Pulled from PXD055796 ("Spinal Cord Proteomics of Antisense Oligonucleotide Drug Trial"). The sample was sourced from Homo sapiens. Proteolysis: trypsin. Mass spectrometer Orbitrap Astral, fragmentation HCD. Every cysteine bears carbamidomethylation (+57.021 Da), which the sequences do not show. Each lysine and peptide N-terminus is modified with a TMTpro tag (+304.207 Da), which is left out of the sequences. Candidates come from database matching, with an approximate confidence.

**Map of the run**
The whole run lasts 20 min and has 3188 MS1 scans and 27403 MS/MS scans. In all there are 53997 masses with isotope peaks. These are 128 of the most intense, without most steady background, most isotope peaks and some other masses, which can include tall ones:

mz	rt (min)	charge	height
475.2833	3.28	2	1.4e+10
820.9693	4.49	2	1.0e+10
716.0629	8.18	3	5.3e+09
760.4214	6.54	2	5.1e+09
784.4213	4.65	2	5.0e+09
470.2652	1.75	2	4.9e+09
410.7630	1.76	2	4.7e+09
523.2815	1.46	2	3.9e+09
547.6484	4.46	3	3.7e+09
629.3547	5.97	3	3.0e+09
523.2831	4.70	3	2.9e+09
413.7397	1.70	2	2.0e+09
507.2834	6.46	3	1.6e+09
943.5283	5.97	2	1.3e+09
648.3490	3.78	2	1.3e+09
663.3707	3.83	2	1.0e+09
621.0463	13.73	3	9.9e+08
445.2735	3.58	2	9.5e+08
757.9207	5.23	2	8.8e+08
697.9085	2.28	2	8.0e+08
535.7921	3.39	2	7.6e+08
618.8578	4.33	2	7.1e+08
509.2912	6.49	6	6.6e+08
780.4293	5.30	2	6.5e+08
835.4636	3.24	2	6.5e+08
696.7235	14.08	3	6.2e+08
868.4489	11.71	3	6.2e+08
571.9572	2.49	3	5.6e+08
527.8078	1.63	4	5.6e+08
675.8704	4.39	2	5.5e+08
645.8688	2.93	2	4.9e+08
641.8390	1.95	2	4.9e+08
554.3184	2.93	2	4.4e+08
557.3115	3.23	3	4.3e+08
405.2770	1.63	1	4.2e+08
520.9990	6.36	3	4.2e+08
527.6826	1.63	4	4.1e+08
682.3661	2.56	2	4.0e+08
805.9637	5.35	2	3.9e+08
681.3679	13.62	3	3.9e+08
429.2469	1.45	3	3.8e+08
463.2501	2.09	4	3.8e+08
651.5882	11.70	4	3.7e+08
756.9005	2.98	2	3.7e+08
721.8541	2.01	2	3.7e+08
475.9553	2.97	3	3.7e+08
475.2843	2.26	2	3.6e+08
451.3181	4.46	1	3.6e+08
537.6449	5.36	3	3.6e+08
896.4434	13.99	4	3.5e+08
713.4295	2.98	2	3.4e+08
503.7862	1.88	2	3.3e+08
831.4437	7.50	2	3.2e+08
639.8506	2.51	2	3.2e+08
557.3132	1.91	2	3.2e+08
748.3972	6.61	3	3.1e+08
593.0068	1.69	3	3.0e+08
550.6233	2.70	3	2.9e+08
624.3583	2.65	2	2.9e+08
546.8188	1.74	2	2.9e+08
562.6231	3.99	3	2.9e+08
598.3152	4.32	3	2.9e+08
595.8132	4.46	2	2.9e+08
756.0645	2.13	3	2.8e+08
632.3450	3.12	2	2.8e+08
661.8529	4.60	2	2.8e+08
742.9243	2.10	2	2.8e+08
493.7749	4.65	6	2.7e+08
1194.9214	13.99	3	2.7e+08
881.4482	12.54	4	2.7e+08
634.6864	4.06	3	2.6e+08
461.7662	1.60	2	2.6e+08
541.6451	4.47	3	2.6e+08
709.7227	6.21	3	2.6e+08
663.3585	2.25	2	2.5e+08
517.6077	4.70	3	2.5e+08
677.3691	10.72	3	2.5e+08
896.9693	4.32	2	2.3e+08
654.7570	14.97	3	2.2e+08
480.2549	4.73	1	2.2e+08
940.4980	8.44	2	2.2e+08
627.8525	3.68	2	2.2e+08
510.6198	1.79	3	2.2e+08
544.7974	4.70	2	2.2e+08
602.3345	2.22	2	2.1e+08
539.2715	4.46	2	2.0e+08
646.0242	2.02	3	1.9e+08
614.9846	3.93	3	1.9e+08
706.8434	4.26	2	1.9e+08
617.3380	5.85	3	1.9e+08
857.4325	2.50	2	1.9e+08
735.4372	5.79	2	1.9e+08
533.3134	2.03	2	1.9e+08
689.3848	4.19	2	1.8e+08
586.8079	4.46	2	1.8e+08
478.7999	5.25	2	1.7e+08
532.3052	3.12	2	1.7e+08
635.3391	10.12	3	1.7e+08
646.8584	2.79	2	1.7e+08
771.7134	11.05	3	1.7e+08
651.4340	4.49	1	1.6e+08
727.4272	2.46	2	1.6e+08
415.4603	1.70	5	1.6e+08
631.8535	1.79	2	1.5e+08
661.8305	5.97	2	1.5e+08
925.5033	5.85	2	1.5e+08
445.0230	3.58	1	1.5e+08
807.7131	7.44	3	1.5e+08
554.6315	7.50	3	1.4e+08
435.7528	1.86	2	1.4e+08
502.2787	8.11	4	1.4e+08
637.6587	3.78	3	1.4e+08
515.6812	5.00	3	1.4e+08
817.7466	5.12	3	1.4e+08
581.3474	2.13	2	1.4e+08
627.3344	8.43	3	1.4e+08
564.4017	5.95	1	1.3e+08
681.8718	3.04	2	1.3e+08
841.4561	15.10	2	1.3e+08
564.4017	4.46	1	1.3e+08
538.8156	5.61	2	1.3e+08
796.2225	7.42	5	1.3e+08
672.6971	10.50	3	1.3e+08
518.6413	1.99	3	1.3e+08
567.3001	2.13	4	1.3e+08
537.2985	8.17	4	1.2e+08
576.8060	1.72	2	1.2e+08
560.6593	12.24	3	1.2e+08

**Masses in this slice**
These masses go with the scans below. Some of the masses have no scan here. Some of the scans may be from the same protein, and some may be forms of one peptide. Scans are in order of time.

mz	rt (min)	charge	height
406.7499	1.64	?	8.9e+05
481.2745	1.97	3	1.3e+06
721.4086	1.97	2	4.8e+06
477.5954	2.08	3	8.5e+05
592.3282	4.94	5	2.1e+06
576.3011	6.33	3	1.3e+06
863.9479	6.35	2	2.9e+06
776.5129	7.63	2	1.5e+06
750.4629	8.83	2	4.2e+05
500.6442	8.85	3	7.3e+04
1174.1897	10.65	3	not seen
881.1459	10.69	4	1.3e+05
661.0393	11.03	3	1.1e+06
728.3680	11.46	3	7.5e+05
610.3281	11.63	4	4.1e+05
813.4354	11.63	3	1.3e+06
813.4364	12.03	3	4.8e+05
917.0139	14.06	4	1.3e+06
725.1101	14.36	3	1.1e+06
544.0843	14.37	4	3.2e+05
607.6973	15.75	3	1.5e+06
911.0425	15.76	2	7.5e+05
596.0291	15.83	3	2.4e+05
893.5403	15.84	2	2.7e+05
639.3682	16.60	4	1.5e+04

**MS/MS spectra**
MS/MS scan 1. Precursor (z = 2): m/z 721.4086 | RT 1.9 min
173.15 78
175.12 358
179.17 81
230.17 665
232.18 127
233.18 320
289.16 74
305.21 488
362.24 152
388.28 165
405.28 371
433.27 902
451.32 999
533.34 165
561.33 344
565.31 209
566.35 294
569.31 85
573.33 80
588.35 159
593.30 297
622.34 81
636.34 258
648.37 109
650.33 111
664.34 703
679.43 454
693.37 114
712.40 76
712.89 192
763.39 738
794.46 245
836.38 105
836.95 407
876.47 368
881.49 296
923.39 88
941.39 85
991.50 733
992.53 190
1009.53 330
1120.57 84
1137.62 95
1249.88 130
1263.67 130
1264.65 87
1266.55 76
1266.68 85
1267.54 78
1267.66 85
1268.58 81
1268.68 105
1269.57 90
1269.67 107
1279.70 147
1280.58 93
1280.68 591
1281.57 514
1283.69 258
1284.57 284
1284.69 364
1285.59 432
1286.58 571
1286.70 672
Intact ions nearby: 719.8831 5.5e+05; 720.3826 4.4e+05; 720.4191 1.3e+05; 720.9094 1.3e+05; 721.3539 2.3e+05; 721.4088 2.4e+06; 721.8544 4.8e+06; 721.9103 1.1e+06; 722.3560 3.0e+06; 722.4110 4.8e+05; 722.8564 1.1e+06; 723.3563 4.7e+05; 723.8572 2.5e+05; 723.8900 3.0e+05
Likeliest peptide: QQSDLDK 99%
Fragment annotation:
305.21 → cleaved tag
405.28 → a1
433.27 → b1
451.32 → y1
533.34 → a2
561.33 → b2
566.35 → y2
648.37 → b3
679.43 → y3
712.40 → precursor-H2O++
763.39 → b4
794.46 → y4
876.47 → b5
881.49 → y5
991.50 → b6
992.53 → y6-NH3

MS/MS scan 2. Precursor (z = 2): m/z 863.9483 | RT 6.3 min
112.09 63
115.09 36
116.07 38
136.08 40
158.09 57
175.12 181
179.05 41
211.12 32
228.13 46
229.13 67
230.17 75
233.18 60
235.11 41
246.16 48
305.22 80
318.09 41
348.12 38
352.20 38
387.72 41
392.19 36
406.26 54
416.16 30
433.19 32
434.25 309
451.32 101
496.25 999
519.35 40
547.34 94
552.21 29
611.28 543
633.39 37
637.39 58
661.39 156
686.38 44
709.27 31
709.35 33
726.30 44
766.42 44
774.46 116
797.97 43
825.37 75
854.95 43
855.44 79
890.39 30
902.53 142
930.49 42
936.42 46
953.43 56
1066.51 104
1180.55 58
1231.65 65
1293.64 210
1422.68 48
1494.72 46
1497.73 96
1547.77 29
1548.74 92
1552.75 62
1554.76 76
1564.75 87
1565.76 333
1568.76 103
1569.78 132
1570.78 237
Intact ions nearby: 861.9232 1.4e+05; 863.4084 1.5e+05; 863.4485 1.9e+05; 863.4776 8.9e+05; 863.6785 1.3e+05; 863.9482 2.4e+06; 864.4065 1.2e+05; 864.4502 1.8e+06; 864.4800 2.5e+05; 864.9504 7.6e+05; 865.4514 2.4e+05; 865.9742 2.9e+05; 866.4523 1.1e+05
Likeliest peptide: ELNIQVDDSYAR 99%
Fragment annotation:
112.09 → imm. R-NH3
136.08 → imm. Y
158.09 → y1-NH3
175.12 → y1
228.13 → internal LN
229.13 → y2-NH3
235.11 → internal YA
246.16 → y2
318.09 → internal DDS
392.19 → y3-NH3
406.26 → a1
434.25 → b1
496.25 → y4
547.34 → b2
611.28 → y5
633.39 → a3
661.39 → b3
709.27 → y6-NH3
726.30 → y6
774.46 → b4
825.37 → y7
855.44 → precursor-NH3++
902.53 → b5
953.43 → y8
1066.51 → y9
1180.55 → y10
1231.65 → b8
1293.64 → y11

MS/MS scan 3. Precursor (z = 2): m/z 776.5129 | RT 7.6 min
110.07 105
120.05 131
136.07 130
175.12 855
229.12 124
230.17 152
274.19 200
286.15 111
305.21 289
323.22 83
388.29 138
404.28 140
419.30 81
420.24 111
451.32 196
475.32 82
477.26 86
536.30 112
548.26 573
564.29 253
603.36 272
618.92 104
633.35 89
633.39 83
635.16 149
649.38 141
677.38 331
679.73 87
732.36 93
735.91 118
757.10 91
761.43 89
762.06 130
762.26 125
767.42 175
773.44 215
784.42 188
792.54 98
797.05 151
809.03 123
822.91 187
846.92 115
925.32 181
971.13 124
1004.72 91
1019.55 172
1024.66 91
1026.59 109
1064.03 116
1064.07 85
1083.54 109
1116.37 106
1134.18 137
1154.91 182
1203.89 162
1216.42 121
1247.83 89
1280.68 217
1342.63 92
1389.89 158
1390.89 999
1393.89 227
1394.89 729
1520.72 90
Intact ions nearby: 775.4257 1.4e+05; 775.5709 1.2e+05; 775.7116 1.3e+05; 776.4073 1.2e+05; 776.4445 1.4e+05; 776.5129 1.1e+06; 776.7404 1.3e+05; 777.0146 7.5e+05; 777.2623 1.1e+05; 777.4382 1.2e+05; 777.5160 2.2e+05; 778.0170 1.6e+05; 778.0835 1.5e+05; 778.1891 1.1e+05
Likeliest peptide: VLKPAFLR 35%
Fragment annotation:
175.12 → y1
305.21 → cleaved tag
404.28 → b1
603.36 → y5

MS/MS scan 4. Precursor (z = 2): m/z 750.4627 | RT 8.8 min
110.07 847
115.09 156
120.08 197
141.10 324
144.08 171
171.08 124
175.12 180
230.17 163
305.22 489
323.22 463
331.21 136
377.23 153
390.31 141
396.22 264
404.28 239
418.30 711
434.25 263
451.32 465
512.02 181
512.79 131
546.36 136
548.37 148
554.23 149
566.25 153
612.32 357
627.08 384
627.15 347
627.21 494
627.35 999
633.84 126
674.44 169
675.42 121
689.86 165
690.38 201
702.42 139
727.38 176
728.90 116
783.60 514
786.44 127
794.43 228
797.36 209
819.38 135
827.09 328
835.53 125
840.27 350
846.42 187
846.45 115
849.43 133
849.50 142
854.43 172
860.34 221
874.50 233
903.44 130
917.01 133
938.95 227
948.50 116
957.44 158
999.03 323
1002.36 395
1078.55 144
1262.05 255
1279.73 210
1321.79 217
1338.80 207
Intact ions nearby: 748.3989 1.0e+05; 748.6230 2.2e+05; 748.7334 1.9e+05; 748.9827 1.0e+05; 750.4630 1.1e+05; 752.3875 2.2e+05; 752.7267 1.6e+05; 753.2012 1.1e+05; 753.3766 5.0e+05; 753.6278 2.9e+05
Likeliest peptide: IHFFLSK 90%
Fragment annotation:
110.07 → imm. H
120.08 → imm. F
305.22 → cleaved tag
390.31 → a1
418.30 → b1
451.32 → y1
674.44 → a3
702.42 → b3
849.50 → b4

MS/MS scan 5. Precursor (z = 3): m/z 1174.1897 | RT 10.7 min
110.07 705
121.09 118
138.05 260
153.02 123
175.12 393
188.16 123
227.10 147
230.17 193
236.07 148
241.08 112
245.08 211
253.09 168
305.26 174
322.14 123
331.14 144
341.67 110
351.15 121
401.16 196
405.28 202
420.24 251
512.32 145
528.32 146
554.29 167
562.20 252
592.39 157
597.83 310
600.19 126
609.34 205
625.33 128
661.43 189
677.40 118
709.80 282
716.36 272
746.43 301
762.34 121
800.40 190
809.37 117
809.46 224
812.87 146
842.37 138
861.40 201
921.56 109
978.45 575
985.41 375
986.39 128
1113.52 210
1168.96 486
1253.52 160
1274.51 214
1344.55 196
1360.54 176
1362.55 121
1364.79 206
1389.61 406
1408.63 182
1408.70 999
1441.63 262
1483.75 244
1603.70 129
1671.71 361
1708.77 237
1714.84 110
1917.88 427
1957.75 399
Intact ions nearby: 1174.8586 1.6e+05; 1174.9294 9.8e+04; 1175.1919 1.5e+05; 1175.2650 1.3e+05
Likeliest peptide: DFDCCCLSLQPCHDPVVTPDGYLYER 90%
Fragment annotation:
110.07 → imm. H
175.12 → y1
420.24 → b1
800.40 → y6
842.37 → b4
1113.52 → y9
1344.55 → b8-H2O
1362.55 → b8
1389.61 → b21++
1408.70 → y12
1603.70 → b10
1917.88 → y16

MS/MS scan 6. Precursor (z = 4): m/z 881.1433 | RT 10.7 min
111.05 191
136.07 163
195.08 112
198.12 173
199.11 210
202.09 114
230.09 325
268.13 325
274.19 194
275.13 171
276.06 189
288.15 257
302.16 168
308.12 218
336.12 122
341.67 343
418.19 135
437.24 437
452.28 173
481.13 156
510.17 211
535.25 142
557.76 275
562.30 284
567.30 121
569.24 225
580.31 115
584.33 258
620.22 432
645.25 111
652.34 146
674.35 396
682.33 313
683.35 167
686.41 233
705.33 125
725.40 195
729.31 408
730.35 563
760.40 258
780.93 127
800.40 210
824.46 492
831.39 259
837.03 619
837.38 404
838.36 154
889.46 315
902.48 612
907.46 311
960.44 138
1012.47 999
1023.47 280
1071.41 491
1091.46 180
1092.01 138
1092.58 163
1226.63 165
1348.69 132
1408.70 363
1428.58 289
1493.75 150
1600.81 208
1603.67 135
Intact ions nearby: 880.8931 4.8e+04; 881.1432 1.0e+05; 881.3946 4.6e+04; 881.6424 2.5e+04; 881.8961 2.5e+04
Likeliest peptide: DFDCCCLSLQPCHDPVVTPDGYLYER with an M+1 precursor 75%
Fragment annotation:
136.07 → imm. Y
562.30 → y4-H2O
567.30 → b2
580.31 → y4
682.33 → b3
800.40 → y6
1012.47 → y8
1023.47 → y17++
1408.70 → y12
1603.67 → b10

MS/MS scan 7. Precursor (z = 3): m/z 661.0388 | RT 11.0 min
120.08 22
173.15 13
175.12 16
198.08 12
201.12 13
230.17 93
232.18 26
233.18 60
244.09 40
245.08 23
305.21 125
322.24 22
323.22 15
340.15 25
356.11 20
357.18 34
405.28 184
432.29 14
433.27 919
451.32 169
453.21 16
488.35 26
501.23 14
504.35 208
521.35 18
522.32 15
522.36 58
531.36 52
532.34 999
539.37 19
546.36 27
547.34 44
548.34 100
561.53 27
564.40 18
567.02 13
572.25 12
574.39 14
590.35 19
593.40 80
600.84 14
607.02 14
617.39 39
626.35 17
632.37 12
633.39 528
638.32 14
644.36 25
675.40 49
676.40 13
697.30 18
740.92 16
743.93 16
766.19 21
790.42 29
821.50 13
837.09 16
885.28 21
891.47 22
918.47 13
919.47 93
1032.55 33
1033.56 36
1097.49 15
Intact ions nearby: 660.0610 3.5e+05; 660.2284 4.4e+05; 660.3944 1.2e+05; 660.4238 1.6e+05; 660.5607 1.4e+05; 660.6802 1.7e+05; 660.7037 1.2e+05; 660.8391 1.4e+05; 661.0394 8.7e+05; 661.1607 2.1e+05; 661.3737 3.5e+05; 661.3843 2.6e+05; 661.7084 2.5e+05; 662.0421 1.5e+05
Likeliest peptide: QLEDELQDLAAK 99%
Fragment annotation:
305.21 → cleaved tag
357.18 → internal LQD
405.28 → a1
433.27 → b1
451.32 → y1
504.35 → y2-H2O
522.36 → y2
546.36 → b2
593.40 → y3
675.40 → b3
790.42 → b4
821.50 → y5
891.47 → a5
919.47 → b5
1032.55 → b6
1033.56 → b6 iso1

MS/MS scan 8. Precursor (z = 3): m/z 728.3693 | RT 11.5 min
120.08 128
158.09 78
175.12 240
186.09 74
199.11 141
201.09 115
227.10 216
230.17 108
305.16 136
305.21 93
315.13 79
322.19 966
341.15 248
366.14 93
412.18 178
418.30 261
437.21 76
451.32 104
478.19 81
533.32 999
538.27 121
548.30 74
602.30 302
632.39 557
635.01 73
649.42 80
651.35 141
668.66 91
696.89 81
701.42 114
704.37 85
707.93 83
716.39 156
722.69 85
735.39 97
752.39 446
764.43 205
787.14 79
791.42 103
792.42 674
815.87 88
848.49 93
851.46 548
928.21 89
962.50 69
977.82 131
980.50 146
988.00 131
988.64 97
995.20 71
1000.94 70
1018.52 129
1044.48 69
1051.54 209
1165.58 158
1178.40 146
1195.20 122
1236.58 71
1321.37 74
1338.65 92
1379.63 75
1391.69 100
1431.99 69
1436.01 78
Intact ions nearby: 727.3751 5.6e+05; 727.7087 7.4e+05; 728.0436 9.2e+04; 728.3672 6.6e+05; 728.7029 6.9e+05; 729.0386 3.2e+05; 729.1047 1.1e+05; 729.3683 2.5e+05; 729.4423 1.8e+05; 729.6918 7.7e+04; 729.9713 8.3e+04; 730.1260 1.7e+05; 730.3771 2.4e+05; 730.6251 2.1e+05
Likeliest peptide: IDVCPENAEVTLTDFR 99%
Fragment annotation:
120.08 → imm. F
158.09 → y1-NH3
175.12 → y1
186.09 → internal NA
199.11 → internal PE-CO
201.09 → internal AE
227.10 → internal PE
305.16 → y2-NH3
305.21 → cleaved tag
315.13 → internal ENA
322.19 → y2
341.15 → internal PEN
412.18 → internal PENA
418.30 → b1
437.21 → y3
533.32 → b2
632.39 → b3
651.35 → y5
722.69 → precursor-NH3+++
752.39 → y6
764.43 → a4
792.42 → b4
851.46 → y7
980.50 → y8
1018.52 → b6
1051.54 → y9
1165.58 → y10
1391.69 → y12

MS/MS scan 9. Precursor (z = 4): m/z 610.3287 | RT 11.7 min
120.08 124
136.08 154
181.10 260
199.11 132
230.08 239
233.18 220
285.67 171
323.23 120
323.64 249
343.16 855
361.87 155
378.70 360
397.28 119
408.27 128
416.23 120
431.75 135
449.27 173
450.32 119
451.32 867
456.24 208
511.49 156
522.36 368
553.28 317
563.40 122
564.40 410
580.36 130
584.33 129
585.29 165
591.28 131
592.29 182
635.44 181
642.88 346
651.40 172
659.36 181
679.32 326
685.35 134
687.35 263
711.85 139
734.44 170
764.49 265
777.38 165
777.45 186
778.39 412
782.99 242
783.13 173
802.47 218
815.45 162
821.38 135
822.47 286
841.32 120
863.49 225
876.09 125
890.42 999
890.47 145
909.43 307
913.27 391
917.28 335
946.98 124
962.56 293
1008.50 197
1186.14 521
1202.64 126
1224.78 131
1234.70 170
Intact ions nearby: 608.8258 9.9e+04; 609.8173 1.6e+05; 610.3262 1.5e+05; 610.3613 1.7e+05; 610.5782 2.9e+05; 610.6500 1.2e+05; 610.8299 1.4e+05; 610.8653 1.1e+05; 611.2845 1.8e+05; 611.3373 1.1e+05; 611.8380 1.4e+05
Likeliest peptide: DGDSVMVLPTIPEEEAK 99%
Fragment annotation:
449.27 → a2
451.32 → y1
522.36 → y2
592.29 → b3
651.40 → y3
659.36 → y9++
679.32 → b4
778.39 → b5
909.43 → b6
1008.50 → b7
1202.64 → y8-H2O

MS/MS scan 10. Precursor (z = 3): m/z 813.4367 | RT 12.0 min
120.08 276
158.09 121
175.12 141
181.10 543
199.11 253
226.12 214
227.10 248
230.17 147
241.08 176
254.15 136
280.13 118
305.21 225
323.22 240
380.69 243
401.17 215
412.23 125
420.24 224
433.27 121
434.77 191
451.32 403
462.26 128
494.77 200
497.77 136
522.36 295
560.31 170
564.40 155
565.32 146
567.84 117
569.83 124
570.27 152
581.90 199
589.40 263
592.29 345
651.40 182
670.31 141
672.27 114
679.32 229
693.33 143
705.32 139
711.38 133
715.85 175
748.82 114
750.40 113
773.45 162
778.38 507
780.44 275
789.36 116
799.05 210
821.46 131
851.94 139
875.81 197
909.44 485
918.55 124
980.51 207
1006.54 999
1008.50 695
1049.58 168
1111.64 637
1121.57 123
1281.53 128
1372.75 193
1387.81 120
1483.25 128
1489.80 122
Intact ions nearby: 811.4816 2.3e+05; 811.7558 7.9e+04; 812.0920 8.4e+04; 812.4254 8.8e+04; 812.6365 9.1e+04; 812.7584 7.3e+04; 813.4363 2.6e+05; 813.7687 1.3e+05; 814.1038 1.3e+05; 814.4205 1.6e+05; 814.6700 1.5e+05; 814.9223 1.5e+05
Same neutral mass as scan 9, at another charge and at about the same time. Recurring here: scan 9's b3, b4, b5, b6, b7, y1, y2 and y3.
Likeliest peptide: DGDSVMVLPTIPEEEAK 99%
Fragment annotation:
305.21 → cleaved tag
420.24 → b1
451.32 → y1
494.77 → y6-H2O++
522.36 → y2
560.31 → y7++
592.29 → b3
651.40 → y3
679.32 → b4
778.38 → b5
780.44 → y4
909.44 → b6
1006.54 → y6
1008.50 → b7
1121.57 → b8

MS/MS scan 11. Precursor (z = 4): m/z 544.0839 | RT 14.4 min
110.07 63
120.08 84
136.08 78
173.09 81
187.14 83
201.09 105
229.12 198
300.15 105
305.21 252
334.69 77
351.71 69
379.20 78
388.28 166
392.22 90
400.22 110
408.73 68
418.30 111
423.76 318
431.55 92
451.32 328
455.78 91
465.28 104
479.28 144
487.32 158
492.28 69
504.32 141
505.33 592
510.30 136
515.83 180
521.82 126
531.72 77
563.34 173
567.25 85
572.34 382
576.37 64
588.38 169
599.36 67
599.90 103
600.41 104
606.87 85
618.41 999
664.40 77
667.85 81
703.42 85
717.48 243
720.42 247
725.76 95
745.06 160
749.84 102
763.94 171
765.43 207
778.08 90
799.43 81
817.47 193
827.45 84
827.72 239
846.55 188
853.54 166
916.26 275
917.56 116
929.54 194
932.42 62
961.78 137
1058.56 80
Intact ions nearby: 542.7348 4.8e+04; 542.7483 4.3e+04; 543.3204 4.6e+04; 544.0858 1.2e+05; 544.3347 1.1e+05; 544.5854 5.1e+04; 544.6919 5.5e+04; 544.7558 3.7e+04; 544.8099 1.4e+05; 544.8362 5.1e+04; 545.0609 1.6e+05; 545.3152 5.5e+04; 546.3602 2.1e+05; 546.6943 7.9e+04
Likeliest peptide: ISIVEALTLLNNHK 99%
Fragment annotation:
110.07 → imm. H
173.09 → internal EA-CO
201.09 → internal EA
229.12 → internal VE
300.15 → internal VEA
305.21 → cleaved tag
351.71 → y3++
400.22 → y4-NH3++
408.73 → y4++
418.30 → b1
451.32 → y1
465.28 → y5++
487.32 → b2-H2O
505.33 → b2
521.82 → y6++
563.34 → y7-H2O++
572.34 → y7++
588.38 → y2
600.41 → b3-H2O
618.41 → b3
664.40 → y9++
717.48 → b4
720.42 → y10-NH3++
799.43 → y4-NH3
917.56 → b6
929.54 → y5

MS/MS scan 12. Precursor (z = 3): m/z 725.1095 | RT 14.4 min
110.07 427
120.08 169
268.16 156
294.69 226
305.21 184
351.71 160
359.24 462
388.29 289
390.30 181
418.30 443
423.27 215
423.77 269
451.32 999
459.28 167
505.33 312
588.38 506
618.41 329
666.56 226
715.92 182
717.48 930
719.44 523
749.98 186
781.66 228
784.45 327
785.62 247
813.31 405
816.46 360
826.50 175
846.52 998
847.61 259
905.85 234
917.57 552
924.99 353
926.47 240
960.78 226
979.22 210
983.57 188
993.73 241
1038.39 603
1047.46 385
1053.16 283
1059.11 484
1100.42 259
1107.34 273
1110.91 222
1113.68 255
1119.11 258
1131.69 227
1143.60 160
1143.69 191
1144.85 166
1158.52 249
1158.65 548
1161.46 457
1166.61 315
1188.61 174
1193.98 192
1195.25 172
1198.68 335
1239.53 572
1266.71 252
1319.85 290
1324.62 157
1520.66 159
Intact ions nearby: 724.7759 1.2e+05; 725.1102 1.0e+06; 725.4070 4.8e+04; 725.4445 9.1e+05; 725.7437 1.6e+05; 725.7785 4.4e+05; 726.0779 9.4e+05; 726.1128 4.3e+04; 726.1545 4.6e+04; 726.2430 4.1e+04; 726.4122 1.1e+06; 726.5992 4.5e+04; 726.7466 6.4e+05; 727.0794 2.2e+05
Same neutral mass as scan 11, at another charge and at about the same time. Recurring here: scan 11's b1, b2, b3, b4, b6, y1, y2 and y3++.
Likeliest peptide: ISIVEALTLLNNHK 99%
Fragment annotation:
110.07 → imm. H
294.69 → y2++
305.21 → cleaved tag
351.71 → y3++
390.30 → a1
418.30 → b1
451.32 → y1
505.33 → b2
588.38 → y2
618.41 → b3
717.48 → b4
719.44 → precursor-NH3+++
816.46 → y4
846.52 → b5
917.57 → b6
1113.68 → b8-H2O
1131.69 → b8
1143.69 → y7

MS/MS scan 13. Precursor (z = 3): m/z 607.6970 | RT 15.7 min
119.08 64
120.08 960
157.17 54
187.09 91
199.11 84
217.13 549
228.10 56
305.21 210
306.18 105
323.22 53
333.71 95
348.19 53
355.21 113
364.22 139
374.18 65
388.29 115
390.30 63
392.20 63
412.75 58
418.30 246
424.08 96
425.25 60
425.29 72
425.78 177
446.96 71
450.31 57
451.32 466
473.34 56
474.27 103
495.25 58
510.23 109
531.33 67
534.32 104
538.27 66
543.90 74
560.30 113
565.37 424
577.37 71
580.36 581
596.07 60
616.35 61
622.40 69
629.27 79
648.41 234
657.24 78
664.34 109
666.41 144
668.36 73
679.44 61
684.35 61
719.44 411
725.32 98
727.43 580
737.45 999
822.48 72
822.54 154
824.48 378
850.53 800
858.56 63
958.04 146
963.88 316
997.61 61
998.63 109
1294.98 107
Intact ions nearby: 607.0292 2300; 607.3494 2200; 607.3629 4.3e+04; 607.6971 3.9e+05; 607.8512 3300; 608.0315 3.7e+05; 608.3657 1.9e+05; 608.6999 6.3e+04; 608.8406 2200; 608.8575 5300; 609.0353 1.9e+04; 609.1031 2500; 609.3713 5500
Likeliest peptide: LFTALFPFEK 99%
Fragment annotation:
120.08 → imm. F
305.21 → cleaved tag
355.21 → y3-H2O++
364.22 → y3++
390.30 → a1
412.75 → y4++
418.30 → b1
451.32 → y1
565.37 → b2
580.36 → y2
648.41 → b3-H2O
666.41 → b3
719.44 → b4-H2O
727.43 → y3
737.45 → b4
822.54 → a5
824.48 → y4
850.53 → b5
997.61 → b6

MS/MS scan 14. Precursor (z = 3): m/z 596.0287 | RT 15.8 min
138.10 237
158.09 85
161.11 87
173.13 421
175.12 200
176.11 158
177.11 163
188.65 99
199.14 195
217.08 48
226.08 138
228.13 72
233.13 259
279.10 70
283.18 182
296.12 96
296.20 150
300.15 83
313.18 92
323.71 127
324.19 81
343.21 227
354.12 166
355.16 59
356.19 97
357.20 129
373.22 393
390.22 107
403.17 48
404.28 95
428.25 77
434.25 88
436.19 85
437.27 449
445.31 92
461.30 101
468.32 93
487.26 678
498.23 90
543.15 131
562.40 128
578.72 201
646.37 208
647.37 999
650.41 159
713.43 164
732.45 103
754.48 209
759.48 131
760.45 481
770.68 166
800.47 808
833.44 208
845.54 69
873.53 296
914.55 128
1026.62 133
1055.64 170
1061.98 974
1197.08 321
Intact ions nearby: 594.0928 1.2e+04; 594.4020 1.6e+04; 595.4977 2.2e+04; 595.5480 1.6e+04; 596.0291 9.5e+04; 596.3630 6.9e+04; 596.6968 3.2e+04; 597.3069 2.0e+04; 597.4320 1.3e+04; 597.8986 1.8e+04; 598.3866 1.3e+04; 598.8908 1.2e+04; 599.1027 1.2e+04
Likeliest peptide: VNELLLSILNPTR 99%
Fragment annotation:
158.09 → y1-NH3
175.12 → y1
356.19 → y3-NH3
373.22 → y3
404.28 → b1
428.25 → internal SILN
487.26 → y4
647.37 → b3
713.43 → y6
732.45 → a4
760.45 → b4
800.47 → y7
845.54 → a5
873.53 → b5
1026.62 → y9
1055.64 → b7-H2O

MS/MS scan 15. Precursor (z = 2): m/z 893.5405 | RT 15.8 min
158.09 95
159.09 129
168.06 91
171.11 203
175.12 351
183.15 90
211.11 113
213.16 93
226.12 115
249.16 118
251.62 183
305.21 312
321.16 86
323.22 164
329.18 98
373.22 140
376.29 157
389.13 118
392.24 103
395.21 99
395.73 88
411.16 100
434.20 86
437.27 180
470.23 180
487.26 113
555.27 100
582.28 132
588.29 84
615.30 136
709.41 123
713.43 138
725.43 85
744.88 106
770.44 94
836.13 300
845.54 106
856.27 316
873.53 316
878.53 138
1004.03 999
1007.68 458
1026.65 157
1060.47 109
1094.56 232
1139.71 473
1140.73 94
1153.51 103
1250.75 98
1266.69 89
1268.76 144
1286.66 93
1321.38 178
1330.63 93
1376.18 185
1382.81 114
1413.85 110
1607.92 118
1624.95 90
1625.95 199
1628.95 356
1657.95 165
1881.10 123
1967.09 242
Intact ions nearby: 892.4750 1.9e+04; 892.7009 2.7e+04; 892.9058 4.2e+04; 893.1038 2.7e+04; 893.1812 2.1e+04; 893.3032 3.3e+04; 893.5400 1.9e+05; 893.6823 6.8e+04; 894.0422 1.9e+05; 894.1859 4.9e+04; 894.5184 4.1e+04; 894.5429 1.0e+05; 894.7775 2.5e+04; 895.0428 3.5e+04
The same neutral mass as scan 14, in a different charge state and at about the same time. Recurring here: scan 14's b5, y1, y3, y4 and y6.
Likeliest peptide: VNELLLSILNPTR 99%
Fragment annotation:
158.09 → y1-NH3
175.12 → y1
305.21 → cleaved tag
373.22 → y3
376.29 → a1
470.23 → y4-NH3
487.26 → y4
713.43 → y6
845.54 → a5
873.53 → b5
1026.65 → y9
1139.71 → y10
1250.75 → y11-H2O
1268.76 → y11
1382.81 → y12
1413.85 → b10

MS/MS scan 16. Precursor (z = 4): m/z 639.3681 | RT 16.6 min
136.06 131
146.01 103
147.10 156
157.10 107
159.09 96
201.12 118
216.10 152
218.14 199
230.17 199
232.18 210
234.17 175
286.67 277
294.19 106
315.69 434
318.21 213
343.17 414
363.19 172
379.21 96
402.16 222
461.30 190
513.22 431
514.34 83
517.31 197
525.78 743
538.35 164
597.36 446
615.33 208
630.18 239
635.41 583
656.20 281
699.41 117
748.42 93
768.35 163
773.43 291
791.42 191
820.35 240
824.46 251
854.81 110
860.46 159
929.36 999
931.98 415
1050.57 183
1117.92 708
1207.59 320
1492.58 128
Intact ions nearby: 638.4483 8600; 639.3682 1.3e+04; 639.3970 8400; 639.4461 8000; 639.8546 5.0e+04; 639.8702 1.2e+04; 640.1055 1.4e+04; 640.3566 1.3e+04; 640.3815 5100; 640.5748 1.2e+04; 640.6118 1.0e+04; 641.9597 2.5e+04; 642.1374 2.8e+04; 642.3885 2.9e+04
Likeliest peptide: no peptide assigned

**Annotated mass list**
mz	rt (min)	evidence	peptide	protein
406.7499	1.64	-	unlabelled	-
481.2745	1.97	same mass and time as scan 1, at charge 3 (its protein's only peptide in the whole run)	QQSDLDK	ME3 (rests on one peptide)
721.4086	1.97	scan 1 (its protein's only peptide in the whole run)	QQSDLDK	ME3 (rests on one peptide)
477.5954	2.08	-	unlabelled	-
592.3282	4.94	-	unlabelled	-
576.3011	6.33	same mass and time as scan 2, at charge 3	ELNIQVDDSYAR	PLCD1
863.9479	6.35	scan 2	ELNIQVDDSYAR	PLCD1
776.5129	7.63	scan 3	VLKPAFLR (only a guess)	PLCD1, if the peptide is right
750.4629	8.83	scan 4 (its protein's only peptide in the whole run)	IHFFLSK	DEK (rests on one peptide)
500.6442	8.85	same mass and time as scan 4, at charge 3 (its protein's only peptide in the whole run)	IHFFLSK	DEK (rests on one peptide)
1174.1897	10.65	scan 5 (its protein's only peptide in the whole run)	DFDCCCLSLQPCHDPVVTPDGYLYER	NOSIP (rests on one peptide)
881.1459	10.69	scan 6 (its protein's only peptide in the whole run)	DFDCCCLSLQPCHDPVVTPDGYLYER with an M+1 precursor (uncertain)	NOSIP, if the peptide is right (rests on one peptide)
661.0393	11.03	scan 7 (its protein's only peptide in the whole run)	QLEDELQDLAAK	CDC42BPB (rests on one peptide)
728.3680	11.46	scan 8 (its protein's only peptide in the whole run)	IDVCPENAEVTLTDFR	COMP (or a close relative) (rests on one peptide)
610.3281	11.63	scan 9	DGDSVMVLPTIPEEEAK	PRDX6
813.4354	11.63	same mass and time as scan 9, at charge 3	DGDSVMVLPTIPEEEAK	PRDX6
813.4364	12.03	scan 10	DGDSVMVLPTIPEEEAK	PRDX6
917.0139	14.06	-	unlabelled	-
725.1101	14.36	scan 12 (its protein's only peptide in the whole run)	ISIVEALTLLNNHK	NDUFAF4 (rests on one peptide)
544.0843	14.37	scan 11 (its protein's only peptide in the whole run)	ISIVEALTLLNNHK	NDUFAF4 (rests on one peptide)
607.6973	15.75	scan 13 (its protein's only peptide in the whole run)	LFTALFPFEK	ITGAM (rests on one peptide)
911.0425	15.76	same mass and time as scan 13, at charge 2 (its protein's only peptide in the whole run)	LFTALFPFEK	ITGAM (rests on one peptide)
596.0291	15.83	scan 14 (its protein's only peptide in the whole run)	VNELLLSILNPTR	ZER1 (rests on one peptide)
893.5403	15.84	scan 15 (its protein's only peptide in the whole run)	VNELLLSILNPTR	ZER1 (rests on one peptide)
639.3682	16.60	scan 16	unlabelled	-